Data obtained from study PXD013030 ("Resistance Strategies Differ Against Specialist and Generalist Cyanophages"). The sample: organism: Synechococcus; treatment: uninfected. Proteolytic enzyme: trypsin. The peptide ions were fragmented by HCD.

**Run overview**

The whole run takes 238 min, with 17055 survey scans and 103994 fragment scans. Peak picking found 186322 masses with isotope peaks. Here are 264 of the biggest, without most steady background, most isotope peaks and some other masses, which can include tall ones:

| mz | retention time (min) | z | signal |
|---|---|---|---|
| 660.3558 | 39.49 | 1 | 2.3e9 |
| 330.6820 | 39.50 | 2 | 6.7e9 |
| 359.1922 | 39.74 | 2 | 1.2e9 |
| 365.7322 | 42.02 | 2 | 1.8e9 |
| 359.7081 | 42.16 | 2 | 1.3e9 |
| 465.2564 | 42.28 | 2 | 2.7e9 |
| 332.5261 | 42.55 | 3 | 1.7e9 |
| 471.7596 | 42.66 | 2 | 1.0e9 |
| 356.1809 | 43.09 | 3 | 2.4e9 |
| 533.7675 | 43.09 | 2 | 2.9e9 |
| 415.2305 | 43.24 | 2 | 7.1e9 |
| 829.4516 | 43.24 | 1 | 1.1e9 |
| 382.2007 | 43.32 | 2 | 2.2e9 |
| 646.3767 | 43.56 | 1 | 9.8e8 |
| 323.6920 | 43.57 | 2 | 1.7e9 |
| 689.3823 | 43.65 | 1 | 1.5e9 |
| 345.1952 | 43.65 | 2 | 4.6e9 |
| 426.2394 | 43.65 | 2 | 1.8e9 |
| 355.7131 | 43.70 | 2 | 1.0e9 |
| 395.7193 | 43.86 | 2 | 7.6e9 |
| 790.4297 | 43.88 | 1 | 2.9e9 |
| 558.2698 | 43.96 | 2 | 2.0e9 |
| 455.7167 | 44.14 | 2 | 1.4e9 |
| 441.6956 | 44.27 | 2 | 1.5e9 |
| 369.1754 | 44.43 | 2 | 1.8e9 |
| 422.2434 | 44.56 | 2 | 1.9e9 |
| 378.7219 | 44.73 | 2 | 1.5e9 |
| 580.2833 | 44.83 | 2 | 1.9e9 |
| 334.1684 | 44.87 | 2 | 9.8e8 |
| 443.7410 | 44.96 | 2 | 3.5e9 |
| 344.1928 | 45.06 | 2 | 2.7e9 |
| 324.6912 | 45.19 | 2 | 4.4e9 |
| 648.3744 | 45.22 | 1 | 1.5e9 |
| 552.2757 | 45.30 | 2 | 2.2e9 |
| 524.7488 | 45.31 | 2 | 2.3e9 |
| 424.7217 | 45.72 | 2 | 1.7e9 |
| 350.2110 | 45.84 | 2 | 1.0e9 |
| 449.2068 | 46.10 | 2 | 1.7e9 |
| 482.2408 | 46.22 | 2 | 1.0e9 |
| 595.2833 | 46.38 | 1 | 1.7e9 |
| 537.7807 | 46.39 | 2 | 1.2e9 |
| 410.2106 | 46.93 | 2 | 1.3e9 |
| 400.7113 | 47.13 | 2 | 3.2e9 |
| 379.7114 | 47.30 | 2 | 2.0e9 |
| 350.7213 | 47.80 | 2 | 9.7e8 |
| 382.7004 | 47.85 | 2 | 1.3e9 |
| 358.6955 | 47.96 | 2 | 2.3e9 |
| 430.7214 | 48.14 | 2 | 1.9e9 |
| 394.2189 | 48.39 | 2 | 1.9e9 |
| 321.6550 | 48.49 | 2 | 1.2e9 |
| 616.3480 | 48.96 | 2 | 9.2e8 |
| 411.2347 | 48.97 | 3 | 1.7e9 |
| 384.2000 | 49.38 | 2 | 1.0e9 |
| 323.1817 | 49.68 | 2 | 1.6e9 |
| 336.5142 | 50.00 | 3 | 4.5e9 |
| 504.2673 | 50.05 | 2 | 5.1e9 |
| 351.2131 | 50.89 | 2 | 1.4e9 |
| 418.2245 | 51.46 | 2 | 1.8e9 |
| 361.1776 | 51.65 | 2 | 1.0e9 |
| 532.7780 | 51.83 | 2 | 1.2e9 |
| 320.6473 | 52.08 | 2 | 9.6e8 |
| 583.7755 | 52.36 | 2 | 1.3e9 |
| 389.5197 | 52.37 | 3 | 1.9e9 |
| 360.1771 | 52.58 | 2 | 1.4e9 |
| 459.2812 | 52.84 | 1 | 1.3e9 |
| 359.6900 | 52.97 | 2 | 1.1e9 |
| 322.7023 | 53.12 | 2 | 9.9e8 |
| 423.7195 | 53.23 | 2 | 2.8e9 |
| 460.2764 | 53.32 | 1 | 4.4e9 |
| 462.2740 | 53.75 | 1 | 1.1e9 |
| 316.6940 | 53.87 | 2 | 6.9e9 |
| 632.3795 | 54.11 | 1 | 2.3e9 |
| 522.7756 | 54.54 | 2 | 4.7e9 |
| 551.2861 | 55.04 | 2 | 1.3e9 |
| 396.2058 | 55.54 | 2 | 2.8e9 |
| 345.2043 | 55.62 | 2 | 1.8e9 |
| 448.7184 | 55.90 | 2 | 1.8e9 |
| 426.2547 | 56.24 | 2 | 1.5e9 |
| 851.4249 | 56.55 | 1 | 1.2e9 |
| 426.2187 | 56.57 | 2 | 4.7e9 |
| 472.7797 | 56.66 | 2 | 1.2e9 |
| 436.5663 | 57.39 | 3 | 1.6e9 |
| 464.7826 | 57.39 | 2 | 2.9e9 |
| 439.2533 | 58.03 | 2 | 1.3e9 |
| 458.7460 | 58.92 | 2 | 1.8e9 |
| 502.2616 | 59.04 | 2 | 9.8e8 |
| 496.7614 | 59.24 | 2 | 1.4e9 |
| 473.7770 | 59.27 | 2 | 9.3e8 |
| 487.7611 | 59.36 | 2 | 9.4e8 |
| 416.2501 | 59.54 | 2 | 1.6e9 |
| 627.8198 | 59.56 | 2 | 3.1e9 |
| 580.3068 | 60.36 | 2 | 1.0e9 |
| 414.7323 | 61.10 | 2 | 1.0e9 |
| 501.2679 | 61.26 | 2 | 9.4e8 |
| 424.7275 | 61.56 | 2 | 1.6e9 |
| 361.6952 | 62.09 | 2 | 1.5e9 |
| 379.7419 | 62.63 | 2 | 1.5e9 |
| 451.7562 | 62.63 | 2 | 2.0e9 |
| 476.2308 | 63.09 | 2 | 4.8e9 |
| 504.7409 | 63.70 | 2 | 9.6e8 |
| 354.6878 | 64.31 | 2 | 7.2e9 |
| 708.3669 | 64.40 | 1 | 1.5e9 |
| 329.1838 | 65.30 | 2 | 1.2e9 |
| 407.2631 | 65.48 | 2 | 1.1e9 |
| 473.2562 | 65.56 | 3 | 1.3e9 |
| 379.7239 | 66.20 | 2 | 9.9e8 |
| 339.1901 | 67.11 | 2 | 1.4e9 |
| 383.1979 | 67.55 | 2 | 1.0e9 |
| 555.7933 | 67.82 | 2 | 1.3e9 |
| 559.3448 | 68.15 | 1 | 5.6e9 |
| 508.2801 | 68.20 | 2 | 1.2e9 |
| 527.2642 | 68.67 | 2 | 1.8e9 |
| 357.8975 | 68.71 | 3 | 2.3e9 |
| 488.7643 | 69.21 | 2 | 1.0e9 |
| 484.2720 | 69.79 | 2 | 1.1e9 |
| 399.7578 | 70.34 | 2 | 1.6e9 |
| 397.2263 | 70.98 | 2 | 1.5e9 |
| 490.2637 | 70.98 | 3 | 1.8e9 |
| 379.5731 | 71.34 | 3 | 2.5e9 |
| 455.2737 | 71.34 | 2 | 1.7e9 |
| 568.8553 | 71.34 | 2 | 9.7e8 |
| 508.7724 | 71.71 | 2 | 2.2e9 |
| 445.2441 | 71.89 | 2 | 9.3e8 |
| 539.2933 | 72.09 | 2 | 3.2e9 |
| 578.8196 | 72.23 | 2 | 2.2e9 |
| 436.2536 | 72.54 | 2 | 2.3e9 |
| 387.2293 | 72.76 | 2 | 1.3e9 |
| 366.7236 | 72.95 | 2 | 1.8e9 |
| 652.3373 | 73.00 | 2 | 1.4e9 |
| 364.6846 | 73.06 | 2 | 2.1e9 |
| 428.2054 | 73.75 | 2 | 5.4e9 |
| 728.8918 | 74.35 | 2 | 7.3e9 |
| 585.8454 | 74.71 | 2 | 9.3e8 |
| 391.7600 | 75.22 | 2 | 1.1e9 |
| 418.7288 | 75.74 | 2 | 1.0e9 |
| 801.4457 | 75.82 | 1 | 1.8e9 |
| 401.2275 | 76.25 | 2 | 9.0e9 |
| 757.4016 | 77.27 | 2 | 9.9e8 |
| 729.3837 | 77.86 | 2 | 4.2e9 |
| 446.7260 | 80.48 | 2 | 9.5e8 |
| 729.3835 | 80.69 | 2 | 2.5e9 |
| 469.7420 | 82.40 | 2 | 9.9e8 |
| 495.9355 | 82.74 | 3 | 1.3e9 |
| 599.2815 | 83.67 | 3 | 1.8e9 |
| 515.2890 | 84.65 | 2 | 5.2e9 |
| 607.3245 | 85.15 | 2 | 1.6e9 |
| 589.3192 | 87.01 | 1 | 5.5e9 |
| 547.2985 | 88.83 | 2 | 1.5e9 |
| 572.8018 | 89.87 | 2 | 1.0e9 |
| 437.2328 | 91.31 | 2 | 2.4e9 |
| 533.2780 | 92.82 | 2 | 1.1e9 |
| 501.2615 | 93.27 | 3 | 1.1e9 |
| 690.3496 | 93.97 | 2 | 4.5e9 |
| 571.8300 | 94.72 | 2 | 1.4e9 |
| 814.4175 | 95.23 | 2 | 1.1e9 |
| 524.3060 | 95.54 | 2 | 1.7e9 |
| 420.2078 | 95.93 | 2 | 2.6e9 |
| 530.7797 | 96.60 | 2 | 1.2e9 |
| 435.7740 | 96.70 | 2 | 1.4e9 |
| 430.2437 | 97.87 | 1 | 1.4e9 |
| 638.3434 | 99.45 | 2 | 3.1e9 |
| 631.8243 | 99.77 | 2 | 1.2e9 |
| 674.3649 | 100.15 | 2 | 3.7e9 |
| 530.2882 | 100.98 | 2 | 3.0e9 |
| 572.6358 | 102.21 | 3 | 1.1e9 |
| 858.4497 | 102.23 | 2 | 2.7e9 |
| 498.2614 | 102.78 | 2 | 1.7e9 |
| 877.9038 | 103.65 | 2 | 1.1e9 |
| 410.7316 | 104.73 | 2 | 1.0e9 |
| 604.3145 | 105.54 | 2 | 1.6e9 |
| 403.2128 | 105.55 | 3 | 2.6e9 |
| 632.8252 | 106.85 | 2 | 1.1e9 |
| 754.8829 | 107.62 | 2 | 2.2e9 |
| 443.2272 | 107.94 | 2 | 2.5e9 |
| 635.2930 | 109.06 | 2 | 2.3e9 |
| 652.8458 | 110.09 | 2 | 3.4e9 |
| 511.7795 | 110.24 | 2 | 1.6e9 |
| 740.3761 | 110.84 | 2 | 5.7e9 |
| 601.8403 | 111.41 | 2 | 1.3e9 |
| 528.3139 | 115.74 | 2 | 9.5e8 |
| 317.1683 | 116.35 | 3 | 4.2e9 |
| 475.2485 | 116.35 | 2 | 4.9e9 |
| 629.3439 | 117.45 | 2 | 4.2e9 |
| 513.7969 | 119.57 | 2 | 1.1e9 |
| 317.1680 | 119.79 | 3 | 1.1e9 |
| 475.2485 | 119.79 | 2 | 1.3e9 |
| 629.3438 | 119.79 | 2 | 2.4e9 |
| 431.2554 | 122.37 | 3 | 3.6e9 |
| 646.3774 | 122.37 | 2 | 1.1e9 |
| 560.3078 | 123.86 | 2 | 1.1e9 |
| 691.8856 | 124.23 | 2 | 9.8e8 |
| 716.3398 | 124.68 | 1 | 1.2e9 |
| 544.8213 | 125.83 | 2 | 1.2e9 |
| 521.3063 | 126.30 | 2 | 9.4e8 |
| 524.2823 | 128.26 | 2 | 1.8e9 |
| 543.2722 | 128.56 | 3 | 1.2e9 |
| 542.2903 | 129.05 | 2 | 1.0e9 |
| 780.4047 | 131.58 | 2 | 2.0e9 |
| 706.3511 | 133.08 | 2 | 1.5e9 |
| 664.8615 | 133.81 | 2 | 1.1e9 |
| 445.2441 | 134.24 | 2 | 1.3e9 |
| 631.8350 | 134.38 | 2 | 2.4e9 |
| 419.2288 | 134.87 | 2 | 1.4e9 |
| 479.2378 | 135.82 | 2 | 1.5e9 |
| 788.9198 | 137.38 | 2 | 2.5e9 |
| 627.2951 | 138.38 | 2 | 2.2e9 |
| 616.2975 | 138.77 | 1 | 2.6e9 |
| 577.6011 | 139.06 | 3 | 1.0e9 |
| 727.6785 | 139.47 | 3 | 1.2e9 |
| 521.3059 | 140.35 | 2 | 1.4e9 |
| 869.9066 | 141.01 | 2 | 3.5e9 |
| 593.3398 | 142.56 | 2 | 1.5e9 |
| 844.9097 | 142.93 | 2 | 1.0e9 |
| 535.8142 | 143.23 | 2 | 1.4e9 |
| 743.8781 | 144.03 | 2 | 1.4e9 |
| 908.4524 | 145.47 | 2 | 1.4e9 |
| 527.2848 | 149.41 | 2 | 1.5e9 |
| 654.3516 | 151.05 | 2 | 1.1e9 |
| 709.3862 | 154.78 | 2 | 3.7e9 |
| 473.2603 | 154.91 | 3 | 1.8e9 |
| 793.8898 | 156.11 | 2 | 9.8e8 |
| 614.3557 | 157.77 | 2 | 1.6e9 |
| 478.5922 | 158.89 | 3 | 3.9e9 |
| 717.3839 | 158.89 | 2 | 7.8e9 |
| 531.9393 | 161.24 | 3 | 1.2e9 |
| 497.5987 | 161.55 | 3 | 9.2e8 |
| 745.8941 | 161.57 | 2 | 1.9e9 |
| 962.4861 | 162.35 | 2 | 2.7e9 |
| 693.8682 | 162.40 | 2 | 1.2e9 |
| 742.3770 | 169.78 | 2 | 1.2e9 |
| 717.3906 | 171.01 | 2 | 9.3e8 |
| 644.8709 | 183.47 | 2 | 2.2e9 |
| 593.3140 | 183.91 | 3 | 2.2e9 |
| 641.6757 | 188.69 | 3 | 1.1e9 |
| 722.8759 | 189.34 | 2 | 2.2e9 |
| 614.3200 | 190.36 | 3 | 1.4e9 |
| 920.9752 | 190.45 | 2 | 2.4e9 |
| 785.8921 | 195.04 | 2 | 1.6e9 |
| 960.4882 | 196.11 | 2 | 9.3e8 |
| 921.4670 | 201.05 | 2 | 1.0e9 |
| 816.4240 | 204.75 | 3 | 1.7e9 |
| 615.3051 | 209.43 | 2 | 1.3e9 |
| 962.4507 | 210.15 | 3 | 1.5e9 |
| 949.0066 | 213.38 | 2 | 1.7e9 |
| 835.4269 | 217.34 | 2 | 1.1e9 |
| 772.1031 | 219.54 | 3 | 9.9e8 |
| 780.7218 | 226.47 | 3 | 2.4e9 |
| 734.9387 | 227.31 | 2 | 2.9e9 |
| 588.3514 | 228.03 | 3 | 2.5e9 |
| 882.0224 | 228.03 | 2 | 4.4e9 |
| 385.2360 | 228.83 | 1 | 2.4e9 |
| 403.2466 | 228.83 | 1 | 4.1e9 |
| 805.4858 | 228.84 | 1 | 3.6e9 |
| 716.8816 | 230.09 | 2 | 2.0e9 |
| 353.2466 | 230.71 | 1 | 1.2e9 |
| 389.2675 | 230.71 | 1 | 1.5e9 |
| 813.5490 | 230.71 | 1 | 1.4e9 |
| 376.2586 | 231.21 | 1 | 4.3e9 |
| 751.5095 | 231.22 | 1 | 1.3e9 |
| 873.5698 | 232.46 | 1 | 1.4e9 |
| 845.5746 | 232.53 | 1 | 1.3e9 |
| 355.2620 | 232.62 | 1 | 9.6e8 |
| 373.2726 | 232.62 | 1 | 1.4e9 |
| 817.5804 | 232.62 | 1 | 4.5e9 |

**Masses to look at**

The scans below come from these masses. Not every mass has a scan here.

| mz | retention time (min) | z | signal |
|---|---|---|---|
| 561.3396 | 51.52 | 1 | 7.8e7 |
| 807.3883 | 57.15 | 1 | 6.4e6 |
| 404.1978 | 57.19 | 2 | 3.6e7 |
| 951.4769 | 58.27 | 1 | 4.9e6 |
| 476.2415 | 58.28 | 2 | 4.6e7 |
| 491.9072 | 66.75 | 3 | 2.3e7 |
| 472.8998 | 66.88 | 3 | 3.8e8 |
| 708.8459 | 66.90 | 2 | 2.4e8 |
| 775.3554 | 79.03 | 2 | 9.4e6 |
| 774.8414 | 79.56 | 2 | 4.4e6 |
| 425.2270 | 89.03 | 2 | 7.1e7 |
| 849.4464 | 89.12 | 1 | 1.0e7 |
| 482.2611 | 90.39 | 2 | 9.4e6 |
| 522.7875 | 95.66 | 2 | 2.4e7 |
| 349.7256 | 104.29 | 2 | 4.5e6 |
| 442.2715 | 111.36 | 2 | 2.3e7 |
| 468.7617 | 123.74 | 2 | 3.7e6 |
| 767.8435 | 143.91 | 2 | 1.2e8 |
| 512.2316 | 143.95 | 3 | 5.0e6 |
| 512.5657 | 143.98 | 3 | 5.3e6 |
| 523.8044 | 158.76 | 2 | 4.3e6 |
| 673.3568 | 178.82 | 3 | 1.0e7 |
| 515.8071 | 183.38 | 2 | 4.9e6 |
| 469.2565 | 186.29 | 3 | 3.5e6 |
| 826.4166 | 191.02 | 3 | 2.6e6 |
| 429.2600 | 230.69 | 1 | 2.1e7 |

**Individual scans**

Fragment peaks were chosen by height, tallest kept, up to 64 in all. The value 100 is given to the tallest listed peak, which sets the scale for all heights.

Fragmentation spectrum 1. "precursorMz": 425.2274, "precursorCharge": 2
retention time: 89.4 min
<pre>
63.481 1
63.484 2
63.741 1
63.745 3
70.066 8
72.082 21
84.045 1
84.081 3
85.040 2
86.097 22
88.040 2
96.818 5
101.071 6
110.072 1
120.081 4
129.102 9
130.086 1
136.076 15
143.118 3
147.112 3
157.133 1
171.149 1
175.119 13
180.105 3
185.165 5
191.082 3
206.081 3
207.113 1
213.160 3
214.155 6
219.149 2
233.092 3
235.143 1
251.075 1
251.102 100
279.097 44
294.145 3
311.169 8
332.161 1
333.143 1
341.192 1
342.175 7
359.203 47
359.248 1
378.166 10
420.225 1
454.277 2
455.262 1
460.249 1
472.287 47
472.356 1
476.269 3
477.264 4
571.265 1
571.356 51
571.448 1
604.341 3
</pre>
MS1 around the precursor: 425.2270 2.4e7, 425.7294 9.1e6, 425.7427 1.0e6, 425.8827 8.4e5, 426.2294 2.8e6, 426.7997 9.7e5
Peptide: DYVLPSR
Est. probability: 95%
Peak assignments: 70.066 P immonium; 72.082 V immonium; 86.097 L/I immonium; 88.040 a1; 136.076 Y immonium; 175.119 y1; 185.165 VL-28 internal; 213.160 VL internal; 251.102 a2; 279.097 b2; 341.192 y3-18; 342.175 y3-17; 359.203 y3; 378.166 b3; 454.277 y4-18; 455.262 y4-17; 472.287 y4; 571.356 y5

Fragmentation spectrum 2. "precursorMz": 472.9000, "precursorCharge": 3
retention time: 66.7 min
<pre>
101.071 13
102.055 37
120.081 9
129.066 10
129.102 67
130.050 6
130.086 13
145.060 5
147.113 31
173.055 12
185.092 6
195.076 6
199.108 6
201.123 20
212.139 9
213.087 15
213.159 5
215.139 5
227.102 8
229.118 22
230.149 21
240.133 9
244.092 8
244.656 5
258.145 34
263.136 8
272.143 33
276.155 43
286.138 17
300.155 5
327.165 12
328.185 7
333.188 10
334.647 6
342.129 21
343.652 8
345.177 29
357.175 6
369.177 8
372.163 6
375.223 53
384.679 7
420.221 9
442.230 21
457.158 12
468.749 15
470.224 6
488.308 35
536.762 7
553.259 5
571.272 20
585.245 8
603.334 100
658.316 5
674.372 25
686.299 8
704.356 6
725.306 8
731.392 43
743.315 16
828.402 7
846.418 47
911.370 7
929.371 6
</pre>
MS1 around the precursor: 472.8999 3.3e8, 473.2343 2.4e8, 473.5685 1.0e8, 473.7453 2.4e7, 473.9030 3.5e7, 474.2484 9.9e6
Peptide: TKDPEDGADLVEK
Est. probability: 99%
Peak assignments: 101.071 GA-28 internal; 102.055 E immonium; 129.066 GA internal; 129.102 y1-18; 130.086 y1-17; 145.060 DG-28 internal; 147.113 y1; 173.055 DG internal; 185.092 DP-28 internal; 199.108 PE-28 internal; 201.123 DL-28 internal; 212.139 b2-18; 213.087 DP internal; 213.159 LV internal; 227.102 PE internal; 229.118 DL internal; 230.149 b2; 244.092 DGA internal; 244.656 y4^2; 258.145 y2-18; 276.155 y2; 286.138 b5^2; 300.155 ADL internal; 327.165 b3-18; 328.185 DLV internal; 334.647 b6-18^2; 342.129 DPE internal; 343.652 b6^2; 345.177 b3; 357.175 GADL internal; 372.163 b7^2; 375.223 y3; 442.230 b4; 457.158 DPED internal; 470.224 KDPE internal; 488.308 y4; 536.762 y10^2; 553.259 b5-18; 571.272 b5; 603.334 y5; 658.316 y12^2; 674.372 y6; 686.299 b6; 725.306 b7-18; 731.392 y7; 743.315 b7; 828.402 y8-18; 846.418 y8; 911.370 b9-18

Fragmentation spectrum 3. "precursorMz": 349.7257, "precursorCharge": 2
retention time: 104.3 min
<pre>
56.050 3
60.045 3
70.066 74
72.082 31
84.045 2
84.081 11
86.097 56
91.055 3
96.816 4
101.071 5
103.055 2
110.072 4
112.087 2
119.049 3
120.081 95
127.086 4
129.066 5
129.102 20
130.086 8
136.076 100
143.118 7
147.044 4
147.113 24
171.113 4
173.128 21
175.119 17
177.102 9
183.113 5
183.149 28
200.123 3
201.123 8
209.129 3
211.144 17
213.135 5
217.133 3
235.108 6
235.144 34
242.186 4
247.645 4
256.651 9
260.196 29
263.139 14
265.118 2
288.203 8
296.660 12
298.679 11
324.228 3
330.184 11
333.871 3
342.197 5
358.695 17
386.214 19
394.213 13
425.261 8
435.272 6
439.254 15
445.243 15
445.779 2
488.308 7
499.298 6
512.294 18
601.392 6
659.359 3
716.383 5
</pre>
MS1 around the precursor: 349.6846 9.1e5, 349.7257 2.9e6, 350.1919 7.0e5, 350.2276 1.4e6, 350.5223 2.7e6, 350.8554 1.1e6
Peptide: unidentified

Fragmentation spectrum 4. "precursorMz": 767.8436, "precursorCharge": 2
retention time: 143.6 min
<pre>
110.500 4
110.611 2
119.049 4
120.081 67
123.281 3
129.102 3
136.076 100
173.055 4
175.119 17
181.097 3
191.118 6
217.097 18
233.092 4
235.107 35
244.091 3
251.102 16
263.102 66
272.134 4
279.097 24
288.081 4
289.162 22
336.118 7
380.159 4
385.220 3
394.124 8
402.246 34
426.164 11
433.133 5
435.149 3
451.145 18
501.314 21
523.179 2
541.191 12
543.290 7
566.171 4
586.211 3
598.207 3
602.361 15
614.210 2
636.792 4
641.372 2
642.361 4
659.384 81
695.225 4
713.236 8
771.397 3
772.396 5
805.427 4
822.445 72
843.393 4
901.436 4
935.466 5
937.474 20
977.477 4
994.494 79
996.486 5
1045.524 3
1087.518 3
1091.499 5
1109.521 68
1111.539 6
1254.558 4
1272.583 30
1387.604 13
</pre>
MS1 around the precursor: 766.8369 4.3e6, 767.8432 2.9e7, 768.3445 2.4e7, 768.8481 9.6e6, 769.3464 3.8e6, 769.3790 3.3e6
Peptide: FDYDGDYGTVLNR
Est. probability: 99%
Peak assignments: 120.081 F immonium; 136.076 Y immonium; 173.055 DG internal; 175.119 y1; 235.107 a2; 251.102 DY-28 internal; 263.102 b2; 272.134 y2-17; 279.097 DY internal; 288.081 DGD internal; 289.162 y2; 336.118 YDG internal; 385.220 y3-17; 394.124 DYD internal; 402.246 y3; 426.164 b3; 451.145 DYDG internal; 501.314 y4; 523.179 b4-18; 541.191 b4; 602.361 y5; 636.792 y11^2; 641.372 y6-18; 642.361 y6-17; 659.384 y6; 695.225 b6-18; 713.236 b6; 822.445 y7; 937.474 y8; 994.494 y9; 1109.521 y10; 1272.583 y11; 1387.604 y12

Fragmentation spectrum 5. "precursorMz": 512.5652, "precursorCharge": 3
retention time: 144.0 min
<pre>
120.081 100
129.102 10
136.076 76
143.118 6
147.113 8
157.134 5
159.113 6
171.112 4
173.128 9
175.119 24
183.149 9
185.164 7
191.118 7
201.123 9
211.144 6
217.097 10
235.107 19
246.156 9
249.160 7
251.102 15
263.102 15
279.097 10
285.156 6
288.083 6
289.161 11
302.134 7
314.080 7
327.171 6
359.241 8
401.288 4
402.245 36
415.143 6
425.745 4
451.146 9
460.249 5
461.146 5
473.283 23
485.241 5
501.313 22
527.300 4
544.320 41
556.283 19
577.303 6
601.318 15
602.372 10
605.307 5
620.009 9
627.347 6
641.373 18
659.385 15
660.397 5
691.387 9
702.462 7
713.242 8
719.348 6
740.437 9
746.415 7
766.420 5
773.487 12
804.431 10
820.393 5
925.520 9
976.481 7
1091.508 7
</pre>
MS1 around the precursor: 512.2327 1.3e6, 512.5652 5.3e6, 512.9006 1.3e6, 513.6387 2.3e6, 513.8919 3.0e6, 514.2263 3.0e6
Peptide: FDYDGDYGTVLNR with an M+1 precursor
Est. probability: 99%
Peak assignments: 120.081 F immonium; 136.076 Y immonium; 173.128 TV-28 internal; 175.119 y1; 201.123 TV internal; 235.107 a2; 251.102 DY-28 internal; 263.102 b2; 279.097 DY internal; 288.083 DGD internal; 289.161 y2; 402.245 y3; 451.146 DYDG internal; 501.313 y4; 641.373 y6-18; 659.385 y6; 713.242 b6; 804.431 y7-18; 976.481 y9-18; 1091.508 y10-18

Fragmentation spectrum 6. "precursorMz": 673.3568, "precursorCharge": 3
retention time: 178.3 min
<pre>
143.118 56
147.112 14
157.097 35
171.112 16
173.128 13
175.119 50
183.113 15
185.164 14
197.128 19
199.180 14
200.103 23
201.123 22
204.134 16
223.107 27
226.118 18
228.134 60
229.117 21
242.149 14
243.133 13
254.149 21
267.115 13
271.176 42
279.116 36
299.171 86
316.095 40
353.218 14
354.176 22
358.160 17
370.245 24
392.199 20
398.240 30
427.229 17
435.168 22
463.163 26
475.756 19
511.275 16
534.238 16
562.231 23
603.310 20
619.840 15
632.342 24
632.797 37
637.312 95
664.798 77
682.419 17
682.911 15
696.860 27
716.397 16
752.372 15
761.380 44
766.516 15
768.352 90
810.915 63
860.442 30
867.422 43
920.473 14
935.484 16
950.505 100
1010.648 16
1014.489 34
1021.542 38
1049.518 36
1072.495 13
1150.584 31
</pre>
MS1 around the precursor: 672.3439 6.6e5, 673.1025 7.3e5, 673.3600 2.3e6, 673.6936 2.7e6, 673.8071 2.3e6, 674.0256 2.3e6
Peptide: VGAAVVEELEAPHLLEADR
Est. probability: 99%
Peak assignments: 157.097 b2; 175.119 y1; 200.103 GAA internal; 228.134 b3; 242.149 AAV internal; 271.176 a4; 299.171 b4; 358.160 VEE internal; 370.245 a5; 398.240 b5; 427.229 y7^2; 475.756 y8^2; 511.275 y9^2; 603.310 y5; 632.342 y11^2; 696.860 y12^2; 716.397 y6; 752.372 y13-18^2; 761.380 y13^2; 810.915 y14^2; 860.442 y15^2; 950.505 y8; 1021.542 y9; 1150.584 y10

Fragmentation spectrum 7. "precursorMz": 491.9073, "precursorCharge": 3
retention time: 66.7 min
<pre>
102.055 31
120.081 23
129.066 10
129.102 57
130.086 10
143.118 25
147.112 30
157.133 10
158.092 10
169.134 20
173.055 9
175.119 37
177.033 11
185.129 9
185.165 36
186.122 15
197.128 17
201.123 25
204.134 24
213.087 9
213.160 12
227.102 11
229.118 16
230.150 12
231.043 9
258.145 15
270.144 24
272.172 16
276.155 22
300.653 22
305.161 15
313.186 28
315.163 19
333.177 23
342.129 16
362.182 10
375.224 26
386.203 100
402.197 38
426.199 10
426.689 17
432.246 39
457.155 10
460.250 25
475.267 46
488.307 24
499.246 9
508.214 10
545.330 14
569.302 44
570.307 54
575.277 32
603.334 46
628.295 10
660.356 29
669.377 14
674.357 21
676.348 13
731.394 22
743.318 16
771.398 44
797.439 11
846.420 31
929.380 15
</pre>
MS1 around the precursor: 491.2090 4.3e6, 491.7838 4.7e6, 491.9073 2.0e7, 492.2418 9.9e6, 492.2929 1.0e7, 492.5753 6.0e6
Peptide: TKD[Carbamidomethyl]PEDGADLVEK
Est. probability: 35%
Close rivals: [Carbamidomethyl]-TKDPEDGADLVEK (30%); TK[Carbamidomethyl]DPEDGADLVEK (10%)
The site of the modification is ambiguous.
Peak assignments for the leading candidate: 102.055 E immonium; 129.102 y1-18; 130.086 y1-17; 147.112 y1; 230.150 b2; 258.145 y2-18; 276.155 y2; 342.129 PED internal; 375.224 y3; 402.197 b3; 488.307 y4; 499.246 b4; 603.334 y5; 628.295 b5; 731.394 y7; 743.318 b6; 846.420 y8

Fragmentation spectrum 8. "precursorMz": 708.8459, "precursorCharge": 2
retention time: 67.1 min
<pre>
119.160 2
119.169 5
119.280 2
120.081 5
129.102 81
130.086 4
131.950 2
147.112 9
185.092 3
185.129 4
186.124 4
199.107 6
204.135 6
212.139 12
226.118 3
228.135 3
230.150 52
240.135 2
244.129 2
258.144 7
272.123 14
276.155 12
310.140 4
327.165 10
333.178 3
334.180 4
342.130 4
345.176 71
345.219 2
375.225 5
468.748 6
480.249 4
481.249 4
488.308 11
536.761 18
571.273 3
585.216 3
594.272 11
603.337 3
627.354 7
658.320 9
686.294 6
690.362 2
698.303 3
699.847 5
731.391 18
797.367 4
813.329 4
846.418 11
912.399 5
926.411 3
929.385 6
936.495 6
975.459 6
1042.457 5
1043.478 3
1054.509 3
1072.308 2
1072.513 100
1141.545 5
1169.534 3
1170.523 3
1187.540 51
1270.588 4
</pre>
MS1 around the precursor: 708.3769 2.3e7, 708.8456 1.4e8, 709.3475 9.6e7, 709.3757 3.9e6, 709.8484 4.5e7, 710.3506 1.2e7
The same neutral mass as scan 2, at another charge and at about the same time. The peaks in common include scan 2's y2, y3, y4, y5, y7, y8, y10^2 and y12^2.
Peptide: TKDPEDGADLVEK
Est. probability: 99%
Peak assignments: 129.102 y1-18; 130.086 y1-17; 147.112 y1; 212.139 b2-18; 230.150 b2; 244.129 KD internal; 258.144 y2-18; 276.155 y2; 327.165 b3-18; 342.130 DPE internal; 345.176 b3; 375.225 y3; 488.308 y4; 536.761 y10^2; 571.273 b5; 585.216 PEDGAD internal; 594.272 y11^2; 603.337 y5; 658.320 y12^2; 686.294 b6; 699.847 prec-18^2; 731.391 y7; 846.418 y8; 929.385 b9; 975.459 y9; 1042.457 b10; 1054.509 y10-18; 1072.513 y10; 1141.545 b11; 1169.534 y11-18; 1170.523 y11-17; 1187.540 y11; 1270.588 b12

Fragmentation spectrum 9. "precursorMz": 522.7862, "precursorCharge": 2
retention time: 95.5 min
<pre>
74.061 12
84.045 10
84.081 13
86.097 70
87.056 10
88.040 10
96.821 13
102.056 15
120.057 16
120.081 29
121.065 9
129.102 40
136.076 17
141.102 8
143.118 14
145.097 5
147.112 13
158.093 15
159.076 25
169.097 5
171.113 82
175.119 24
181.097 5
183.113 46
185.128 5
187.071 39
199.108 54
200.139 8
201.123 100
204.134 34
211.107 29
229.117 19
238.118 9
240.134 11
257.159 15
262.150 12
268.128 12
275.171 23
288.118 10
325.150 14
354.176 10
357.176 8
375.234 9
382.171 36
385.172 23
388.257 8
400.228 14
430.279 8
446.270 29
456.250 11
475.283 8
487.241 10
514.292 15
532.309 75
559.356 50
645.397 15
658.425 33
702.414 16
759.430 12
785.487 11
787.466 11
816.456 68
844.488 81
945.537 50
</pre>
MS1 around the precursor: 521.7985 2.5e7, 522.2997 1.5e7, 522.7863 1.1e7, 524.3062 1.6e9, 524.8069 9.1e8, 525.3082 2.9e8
Peptide: EVGGGLGSLAGK
Est. probability: 99%
Peak assignments: 84.045 E-18 immonium; 84.081 K-17 immonium; 86.097 L/I immonium; 102.056 a1; 129.102 y1-18; 147.112 y1; 201.123 a2; 204.134 y2; 211.107 b2-18; 229.117 b2; 257.159 y3-18; 268.128 b3-18; 275.171 y3; 325.150 b4-18; 382.171 b5-18; 388.257 y4; 475.283 y5; 514.292 y6-18; 532.309 y6; 645.397 y7; 702.414 y8; 759.430 y9; 816.456 y10

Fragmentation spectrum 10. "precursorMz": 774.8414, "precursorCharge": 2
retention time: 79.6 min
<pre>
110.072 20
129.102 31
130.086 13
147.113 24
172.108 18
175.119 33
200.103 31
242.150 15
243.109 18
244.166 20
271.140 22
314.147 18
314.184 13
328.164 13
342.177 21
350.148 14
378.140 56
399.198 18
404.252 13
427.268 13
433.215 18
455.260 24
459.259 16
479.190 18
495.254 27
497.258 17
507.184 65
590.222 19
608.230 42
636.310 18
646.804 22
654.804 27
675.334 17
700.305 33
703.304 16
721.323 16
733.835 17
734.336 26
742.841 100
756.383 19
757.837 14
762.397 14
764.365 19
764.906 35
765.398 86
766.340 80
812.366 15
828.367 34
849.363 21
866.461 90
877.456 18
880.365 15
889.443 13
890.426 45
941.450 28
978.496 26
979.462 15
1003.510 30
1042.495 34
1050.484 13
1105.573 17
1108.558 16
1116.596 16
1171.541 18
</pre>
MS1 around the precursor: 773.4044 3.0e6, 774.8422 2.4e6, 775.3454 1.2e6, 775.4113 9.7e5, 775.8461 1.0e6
Peptide: [Gln->pyro-Glu]-QEHETLQSQYM[Oxidation]R
Est. probability: 99%
Peak assignments: 110.072 H immonium; 175.119 y1; 350.148 a3; 378.140 b3; 479.190 a4; 507.184 b4; 590.222 b5-18; 608.230 b5; 636.310 y5-64; 654.804 y10^2; 700.305 y5; 703.304 b6-18; 742.841 prec-64^2; 764.365 y6-64; 828.367 y6; 877.456 y7-64; 941.450 y7; 978.496 y8-64; 1042.495 y8; 1171.541 y9

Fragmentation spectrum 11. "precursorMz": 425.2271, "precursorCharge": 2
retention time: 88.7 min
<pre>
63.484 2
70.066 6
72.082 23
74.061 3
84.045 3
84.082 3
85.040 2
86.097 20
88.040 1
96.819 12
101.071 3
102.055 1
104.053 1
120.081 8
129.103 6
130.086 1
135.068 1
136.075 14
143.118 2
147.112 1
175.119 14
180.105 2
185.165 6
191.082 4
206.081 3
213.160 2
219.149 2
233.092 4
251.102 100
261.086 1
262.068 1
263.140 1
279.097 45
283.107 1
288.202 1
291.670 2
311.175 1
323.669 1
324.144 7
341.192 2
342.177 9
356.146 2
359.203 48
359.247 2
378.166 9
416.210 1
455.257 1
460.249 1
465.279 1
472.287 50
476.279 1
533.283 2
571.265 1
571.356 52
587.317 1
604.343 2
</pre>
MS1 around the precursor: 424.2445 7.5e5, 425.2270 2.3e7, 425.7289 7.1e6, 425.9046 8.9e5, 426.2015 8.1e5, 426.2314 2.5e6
The same precursor as scan 1. Recurring here: scan 1's b2, b3, y1, y3, y4 and y5.
Peptide: DYVLPSR
Est. probability: 95%
Peak assignments: 70.066 P immonium; 72.082 V immonium; 86.097 L/I immonium; 88.040 a1; 136.075 Y immonium; 175.119 y1; 185.165 VL-28 internal; 213.160 VL internal; 251.102 a2; 261.086 b2-18; 263.140 YV internal; 279.097 b2; 341.192 y3-18; 342.177 y3-17; 359.203 y3; 378.166 b3; 455.257 y4-17; 472.287 y4; 571.356 y5

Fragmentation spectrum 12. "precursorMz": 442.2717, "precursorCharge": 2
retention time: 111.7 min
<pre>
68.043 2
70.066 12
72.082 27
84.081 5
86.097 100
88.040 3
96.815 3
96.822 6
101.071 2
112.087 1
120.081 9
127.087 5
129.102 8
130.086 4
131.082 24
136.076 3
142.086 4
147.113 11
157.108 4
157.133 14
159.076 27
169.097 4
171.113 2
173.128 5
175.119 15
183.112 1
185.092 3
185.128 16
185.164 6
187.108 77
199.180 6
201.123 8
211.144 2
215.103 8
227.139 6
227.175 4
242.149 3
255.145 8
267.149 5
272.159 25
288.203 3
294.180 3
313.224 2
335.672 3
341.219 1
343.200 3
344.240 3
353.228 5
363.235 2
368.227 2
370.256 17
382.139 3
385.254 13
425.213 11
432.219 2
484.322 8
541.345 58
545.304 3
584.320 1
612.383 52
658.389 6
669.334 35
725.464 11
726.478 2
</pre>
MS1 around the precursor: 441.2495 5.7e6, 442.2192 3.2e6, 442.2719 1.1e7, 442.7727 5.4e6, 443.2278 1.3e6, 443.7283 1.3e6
Peptide: no reliable match

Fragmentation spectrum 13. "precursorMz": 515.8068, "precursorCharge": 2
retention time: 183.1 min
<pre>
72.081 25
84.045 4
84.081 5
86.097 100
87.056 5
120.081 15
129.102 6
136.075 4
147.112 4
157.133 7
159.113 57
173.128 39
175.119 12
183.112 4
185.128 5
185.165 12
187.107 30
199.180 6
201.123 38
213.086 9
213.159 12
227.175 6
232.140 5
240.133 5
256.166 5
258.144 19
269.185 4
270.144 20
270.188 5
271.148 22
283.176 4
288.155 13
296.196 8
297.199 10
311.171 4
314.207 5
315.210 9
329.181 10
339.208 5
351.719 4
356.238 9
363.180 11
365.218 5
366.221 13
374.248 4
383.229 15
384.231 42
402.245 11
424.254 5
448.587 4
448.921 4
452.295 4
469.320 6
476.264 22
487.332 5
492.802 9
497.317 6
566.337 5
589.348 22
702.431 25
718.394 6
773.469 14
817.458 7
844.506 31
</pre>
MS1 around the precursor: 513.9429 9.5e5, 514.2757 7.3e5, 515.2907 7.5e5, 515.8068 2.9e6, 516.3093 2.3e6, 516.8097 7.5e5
Peptide: SVAALLLMGR
Est. probability: 99%
Peak assignments: 72.081 V immonium; 86.097 L/I immonium; 157.133 AL-28 internal; 159.113 a2; 175.119 y1; 185.128 AL internal; 187.107 b2; 199.180 LL-28 internal; 227.175 LL internal; 232.140 y2; 240.133 b3-18; 256.166 AAL internal; 258.144 b3; 311.171 b4-18; 329.181 b4; 351.719 y6^2; 363.180 y3; 424.254 b5-18; 476.264 y4; 589.348 y5; 702.431 y6; 773.469 y7; 844.506 y8

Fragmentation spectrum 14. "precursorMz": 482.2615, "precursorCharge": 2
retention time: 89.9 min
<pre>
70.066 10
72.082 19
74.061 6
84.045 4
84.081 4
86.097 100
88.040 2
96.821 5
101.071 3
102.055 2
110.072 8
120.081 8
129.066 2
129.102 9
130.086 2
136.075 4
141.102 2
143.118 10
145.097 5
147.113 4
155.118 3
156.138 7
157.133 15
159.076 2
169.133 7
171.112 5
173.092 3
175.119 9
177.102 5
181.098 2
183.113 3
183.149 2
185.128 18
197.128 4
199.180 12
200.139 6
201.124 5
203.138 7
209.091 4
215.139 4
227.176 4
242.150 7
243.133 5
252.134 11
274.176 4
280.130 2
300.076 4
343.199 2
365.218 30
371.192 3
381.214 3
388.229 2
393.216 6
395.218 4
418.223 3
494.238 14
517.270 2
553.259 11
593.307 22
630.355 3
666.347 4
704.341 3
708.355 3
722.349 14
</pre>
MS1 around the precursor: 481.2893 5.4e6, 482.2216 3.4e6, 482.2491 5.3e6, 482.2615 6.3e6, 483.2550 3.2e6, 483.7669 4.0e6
Peptide: not identified

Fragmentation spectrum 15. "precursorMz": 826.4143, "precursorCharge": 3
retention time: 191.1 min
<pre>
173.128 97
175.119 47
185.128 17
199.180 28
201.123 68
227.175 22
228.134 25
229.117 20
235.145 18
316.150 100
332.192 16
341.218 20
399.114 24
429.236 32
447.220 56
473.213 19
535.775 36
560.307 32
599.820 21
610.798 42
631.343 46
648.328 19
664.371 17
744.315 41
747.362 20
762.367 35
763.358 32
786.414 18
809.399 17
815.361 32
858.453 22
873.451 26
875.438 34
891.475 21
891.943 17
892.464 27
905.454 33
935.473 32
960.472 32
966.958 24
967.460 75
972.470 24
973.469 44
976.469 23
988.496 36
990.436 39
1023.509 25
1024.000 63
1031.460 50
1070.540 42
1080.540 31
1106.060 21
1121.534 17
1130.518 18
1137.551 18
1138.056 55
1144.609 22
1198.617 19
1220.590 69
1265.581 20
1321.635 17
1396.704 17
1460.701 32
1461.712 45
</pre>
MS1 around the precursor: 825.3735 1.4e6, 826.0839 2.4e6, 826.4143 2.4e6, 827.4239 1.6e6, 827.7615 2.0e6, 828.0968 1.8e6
Peptide: SLDLISTFHPELGSGQM[Oxidation]LEVER with an M+3 precursor
Est. probability: 85%
Peak assignments: 173.128 a2; 175.119 y1; 201.123 b2; 316.150 b3; 429.236 b4; 473.213 STFH internal; 966.958 y17^2; 967.460 y17^2 13C; 1023.509 y18^2; 1121.534 y10; 1137.551 y20^2; 1138.056 y20^2 13C; 1396.704 y13-64; 1460.701 y13; 1461.712 y13 13C

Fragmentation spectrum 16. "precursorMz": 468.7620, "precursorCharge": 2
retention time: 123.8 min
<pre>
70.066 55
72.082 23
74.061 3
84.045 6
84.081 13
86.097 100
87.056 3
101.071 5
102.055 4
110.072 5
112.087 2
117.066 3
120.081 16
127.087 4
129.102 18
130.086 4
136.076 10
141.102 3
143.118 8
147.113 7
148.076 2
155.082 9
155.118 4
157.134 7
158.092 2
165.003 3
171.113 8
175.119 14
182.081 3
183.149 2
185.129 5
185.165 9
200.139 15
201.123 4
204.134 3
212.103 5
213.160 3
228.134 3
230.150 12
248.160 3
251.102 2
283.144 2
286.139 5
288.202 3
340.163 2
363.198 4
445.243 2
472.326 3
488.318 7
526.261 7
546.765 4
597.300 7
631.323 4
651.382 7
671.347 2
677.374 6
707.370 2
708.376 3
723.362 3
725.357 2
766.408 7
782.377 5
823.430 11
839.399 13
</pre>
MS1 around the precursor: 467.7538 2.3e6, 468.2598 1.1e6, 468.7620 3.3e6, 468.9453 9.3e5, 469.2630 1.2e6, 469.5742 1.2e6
Peptide: LGDYSLLR
Est. probability: 99%
Peak assignments: 86.097 L/I immonium; 112.087 R-17 immonium; 136.076 Y immonium; 143.118 a2; 158.092 y1-17; 171.113 b2; 175.119 y1; 286.139 b3; 288.202 y2; 488.318 y4; 651.382 y5; 766.408 y6; 823.430 y7

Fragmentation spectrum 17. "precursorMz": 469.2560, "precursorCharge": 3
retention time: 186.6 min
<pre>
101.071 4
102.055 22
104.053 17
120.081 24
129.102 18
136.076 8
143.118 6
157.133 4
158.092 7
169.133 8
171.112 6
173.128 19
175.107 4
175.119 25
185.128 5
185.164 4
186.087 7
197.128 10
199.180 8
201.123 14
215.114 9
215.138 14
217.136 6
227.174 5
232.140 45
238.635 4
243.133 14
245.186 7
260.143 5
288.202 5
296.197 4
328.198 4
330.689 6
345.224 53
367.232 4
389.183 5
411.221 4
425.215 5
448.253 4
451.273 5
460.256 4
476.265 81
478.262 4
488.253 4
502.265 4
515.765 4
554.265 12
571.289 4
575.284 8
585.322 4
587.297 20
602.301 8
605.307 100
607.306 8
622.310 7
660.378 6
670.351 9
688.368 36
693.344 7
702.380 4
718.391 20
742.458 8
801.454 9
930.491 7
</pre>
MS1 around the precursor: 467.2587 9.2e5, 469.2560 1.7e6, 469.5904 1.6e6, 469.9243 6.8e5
Peptide: MKEVSLLEMIGR
Est. probability: 98%
Peak assignments: 102.055 E immonium; 104.053 M immonium; 143.118 IG-28 internal; 158.092 y1-17; 171.112 IG internal; 173.128 SL-28 internal; 175.119 y1; 199.180 LL-28 internal; 201.123 SL internal; 215.114 y2-17; 215.138 LE-28 internal; 227.174 LL internal; 232.140 y2; 238.635 y4^2; 243.133 LE internal; 260.143 b2; 328.198 y3-17; 345.224 y3; 389.183 b3; 460.256 a4; 476.265 y4; 488.253 b4; 575.284 b5; 587.297 y5-18; 605.307 y5; 660.378 a6; 688.368 b6; 718.391 y6; 801.454 b7; 930.491 b8

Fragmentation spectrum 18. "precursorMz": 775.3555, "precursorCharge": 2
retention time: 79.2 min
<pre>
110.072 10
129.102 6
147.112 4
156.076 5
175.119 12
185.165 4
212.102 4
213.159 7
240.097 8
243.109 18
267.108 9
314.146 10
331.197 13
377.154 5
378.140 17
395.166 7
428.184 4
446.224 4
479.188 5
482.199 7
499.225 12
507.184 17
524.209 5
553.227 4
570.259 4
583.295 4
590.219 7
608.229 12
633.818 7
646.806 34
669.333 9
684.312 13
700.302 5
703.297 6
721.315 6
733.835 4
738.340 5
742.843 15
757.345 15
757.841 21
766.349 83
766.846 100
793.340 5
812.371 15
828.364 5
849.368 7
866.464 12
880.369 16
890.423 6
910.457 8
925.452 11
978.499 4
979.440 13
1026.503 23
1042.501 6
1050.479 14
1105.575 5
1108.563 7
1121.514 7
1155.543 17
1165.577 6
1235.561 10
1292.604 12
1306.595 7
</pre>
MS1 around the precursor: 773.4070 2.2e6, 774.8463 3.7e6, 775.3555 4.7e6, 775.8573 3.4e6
Peptide: QEHETLQSQYMR
Est. probability: 99%
Peak assignments: 110.072 H immonium; 175.119 y1; 240.097 b2-18; 267.108 EH internal; 377.154 b3-18; 378.140 b3-17; 395.166 b3; 507.184 b4-17; 524.209 b4; 608.229 b5-17; 646.806 y10^2; 684.312 y5; 721.315 b6-17; 738.340 b6; 766.349 prec-18^2; 766.846 prec-17^2; 812.371 y6; 849.368 b7-17; 925.452 y7; 1026.503 y8; 1155.543 y9; 1292.604 y10

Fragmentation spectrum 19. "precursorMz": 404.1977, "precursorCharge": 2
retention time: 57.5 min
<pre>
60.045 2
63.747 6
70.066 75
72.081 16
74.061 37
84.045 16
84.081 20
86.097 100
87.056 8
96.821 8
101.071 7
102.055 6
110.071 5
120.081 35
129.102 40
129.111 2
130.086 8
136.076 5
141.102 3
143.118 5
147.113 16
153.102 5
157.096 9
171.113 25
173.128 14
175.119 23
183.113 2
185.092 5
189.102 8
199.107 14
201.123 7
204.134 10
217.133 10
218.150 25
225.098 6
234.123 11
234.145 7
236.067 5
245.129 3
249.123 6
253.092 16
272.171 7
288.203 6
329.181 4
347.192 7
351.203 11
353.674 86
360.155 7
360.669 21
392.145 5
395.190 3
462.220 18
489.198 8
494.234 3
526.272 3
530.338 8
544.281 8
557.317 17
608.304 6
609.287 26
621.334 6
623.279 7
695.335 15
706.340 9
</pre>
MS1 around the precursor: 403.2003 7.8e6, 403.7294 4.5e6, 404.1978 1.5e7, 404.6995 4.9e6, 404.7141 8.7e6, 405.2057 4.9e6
Peptide: TPFDEAK
Est. probability: 99%
Peak assignments: 70.066 P immonium; 74.061 a1; 84.045 E-18 immonium; 84.081 K-17 immonium; 102.055 E immonium; 120.081 F immonium; 129.102 y1-18; 130.086 y1-17; 147.113 y1; 171.113 a2; 199.107 b2; 201.123 y2-17; 217.133 PF-28 internal; 218.150 y2; 245.129 PF internal; 329.181 y3-18; 347.192 y3; 353.674 y6^2; 360.155 PFD internal; 392.145 FDE internal; 395.190 prec-18^2; 462.220 y4; 489.198 PFDE internal; 609.287 y5; 706.340 y6

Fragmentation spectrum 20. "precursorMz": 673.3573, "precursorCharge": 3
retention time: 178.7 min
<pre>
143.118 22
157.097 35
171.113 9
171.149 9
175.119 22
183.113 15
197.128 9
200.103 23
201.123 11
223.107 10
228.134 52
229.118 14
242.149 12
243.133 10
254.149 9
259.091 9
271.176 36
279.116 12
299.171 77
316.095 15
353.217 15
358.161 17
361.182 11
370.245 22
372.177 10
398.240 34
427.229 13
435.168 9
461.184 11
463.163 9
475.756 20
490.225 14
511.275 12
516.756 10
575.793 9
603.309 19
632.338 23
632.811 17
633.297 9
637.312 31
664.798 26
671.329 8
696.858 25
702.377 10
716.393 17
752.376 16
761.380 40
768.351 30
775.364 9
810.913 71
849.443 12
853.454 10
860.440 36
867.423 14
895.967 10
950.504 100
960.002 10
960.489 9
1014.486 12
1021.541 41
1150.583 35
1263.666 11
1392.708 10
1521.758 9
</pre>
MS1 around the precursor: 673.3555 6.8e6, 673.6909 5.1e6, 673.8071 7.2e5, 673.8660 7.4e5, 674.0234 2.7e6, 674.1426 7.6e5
The same precursor as scan 6 and at about the same time. Shared peaks include scan 6's y9, y9^2, y10, y11^2, y12^2, y13^2, y14^2 and y15^2.
Peptide: VGAAVVEELEAPHLLEADR
Est. probability: 99%
Peak assignments: 143.118 AV-28 internal; 157.097 b2; 171.113 AV internal; 175.119 y1; 200.103 GAA internal; 201.123 VE-28 internal; 228.134 b3; 229.118 VE internal; 242.149 AAV internal; 243.133 EL internal; 259.091 EE internal; 271.176 a4; 299.171 b4; 358.161 VEE internal; 361.182 y3; 370.245 a5; 372.177 EEL internal; 398.240 b5; 427.229 y7^2; 475.756 y8^2; 490.225 y4; 511.275 y9^2; 575.793 y10^2; 603.309 y5; 632.338 y11^2; 696.858 y12^2; 716.393 y6; 752.376 y13-18^2; 761.380 y13^2; 810.913 y14^2; 853.454 y7; 860.440 y15^2; 895.967 y16^2; 950.504 y8; 960.002 y18^2; 1021.541 y9; 1150.583 y10; 1263.666 y11; 1392.708 y12; 1521.758 y13

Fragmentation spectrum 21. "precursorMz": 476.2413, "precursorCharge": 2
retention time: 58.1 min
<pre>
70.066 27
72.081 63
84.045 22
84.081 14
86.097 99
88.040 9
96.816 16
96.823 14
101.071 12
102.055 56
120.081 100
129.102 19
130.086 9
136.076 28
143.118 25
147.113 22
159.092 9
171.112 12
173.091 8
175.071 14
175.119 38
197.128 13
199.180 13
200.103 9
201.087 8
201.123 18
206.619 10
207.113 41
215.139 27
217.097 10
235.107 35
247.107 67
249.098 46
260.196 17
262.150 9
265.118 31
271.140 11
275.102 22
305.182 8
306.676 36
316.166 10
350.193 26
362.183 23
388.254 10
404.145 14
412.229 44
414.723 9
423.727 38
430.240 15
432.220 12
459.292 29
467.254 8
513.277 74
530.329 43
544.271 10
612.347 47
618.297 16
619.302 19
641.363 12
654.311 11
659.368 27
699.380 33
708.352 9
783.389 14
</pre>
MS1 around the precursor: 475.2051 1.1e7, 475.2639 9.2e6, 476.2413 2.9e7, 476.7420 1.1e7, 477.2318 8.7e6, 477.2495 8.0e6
Peptide: EYEAAQIK
Est. probability: 99%
Peak assignments: 84.045 E-18 immonium; 84.081 K-17 immonium; 86.097 L/I immonium; 101.071 Q immonium; 102.055 a1; 129.102 y1-18; 130.086 y1-17; 136.076 Y immonium; 147.113 y1; 260.196 y2; 265.118 a2; 271.140 AAQ internal; 275.102 b2-18; 388.254 y3; 404.145 b3-18; 459.292 y4; 530.329 y5; 641.363 y6-18; 659.368 y6

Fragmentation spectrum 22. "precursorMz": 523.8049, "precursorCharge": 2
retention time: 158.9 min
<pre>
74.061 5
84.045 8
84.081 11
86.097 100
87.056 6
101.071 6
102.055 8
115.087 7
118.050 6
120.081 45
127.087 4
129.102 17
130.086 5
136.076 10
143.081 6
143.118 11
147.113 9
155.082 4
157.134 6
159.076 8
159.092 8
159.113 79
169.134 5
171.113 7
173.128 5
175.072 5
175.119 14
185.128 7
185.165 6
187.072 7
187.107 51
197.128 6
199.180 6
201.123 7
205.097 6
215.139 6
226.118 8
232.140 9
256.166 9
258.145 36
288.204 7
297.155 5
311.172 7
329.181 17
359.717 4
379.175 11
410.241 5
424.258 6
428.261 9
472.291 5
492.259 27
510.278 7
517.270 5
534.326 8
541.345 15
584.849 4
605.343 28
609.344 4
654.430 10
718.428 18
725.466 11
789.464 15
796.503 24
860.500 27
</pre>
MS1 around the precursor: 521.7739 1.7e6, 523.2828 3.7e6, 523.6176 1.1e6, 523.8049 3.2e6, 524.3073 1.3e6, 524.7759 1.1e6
Against scan 13, the neutral mass is about 16.00 Da heavier. The peaks in common include scan 13's b2, b3, b4, y1 and y2. Shifted by that mass, divided by the ion's charge: scan 13's y3 to 379.175, y4 to 492.259, y5 to 605.343, y6 to 718.428, y6^2 to 359.717.
Peptide: SVAALLLM[Oxidation]GR
Est. probability: 99%
Peak assignments: 86.097 L/I immonium; 115.087 AA-28 internal; 143.081 AA internal; 143.118 VA-28 internal; 157.134 AL-28 internal; 159.113 a2; 171.113 VA internal; 175.119 y1; 185.128 AL internal; 187.107 b2; 232.140 y2; 256.166 AAL internal; 258.145 b3; 311.172 b4-18; 329.181 b4; 359.717 y6^2; 379.175 y3; 424.258 b5-18; 428.261 y4-64; 492.259 y4; 541.345 y5-64; 605.343 y5; 654.430 y6-64; 718.428 y6; 725.466 y7-64; 789.464 y7; 796.503 y8-64; 860.500 y8

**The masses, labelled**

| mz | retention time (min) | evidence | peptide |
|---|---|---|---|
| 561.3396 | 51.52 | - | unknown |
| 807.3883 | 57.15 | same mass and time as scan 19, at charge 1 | TPFDEAK |
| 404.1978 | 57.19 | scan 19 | TPFDEAK |
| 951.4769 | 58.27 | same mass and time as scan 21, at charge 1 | EYEAAQIK |
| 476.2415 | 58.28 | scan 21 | EYEAAQIK |
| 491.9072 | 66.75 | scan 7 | TKD[Carbamidomethyl]PEDGADLVEK (only a guess) |
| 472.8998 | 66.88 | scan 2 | TKDPEDGADLVEK |
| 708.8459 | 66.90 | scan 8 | TKDPEDGADLVEK |
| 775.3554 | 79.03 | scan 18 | QEHETLQSQYMR |
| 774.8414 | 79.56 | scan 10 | [Gln->pyro-Glu]-QEHETLQSQYM[Oxidation]R |
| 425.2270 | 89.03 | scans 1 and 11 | DYVLPSR |
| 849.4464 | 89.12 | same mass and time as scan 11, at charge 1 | DYVLPSR |
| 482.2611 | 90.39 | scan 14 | unknown |
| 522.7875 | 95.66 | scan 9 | EVGGGLGSLAGK |
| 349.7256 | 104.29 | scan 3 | unknown |
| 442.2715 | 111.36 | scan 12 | unknown |
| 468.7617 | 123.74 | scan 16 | LGDYSLLR |
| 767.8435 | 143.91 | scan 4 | FDYDGDYGTVLNR |
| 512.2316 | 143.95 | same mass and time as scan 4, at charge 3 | FDYDGDYGTVLNR |
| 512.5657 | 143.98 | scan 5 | FDYDGDYGTVLNR with an M+1 precursor |
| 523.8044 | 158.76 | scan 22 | SVAALLLM[Oxidation]GR |
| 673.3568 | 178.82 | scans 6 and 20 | VGAAVVEELEAPHLLEADR |
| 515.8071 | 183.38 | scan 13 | SVAALLLMGR |
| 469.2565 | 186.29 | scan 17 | MKEVSLLEMIGR |
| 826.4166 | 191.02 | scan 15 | SLDLISTFHPELGSGQM[Oxidation]LEVER with an M+3 precursor |
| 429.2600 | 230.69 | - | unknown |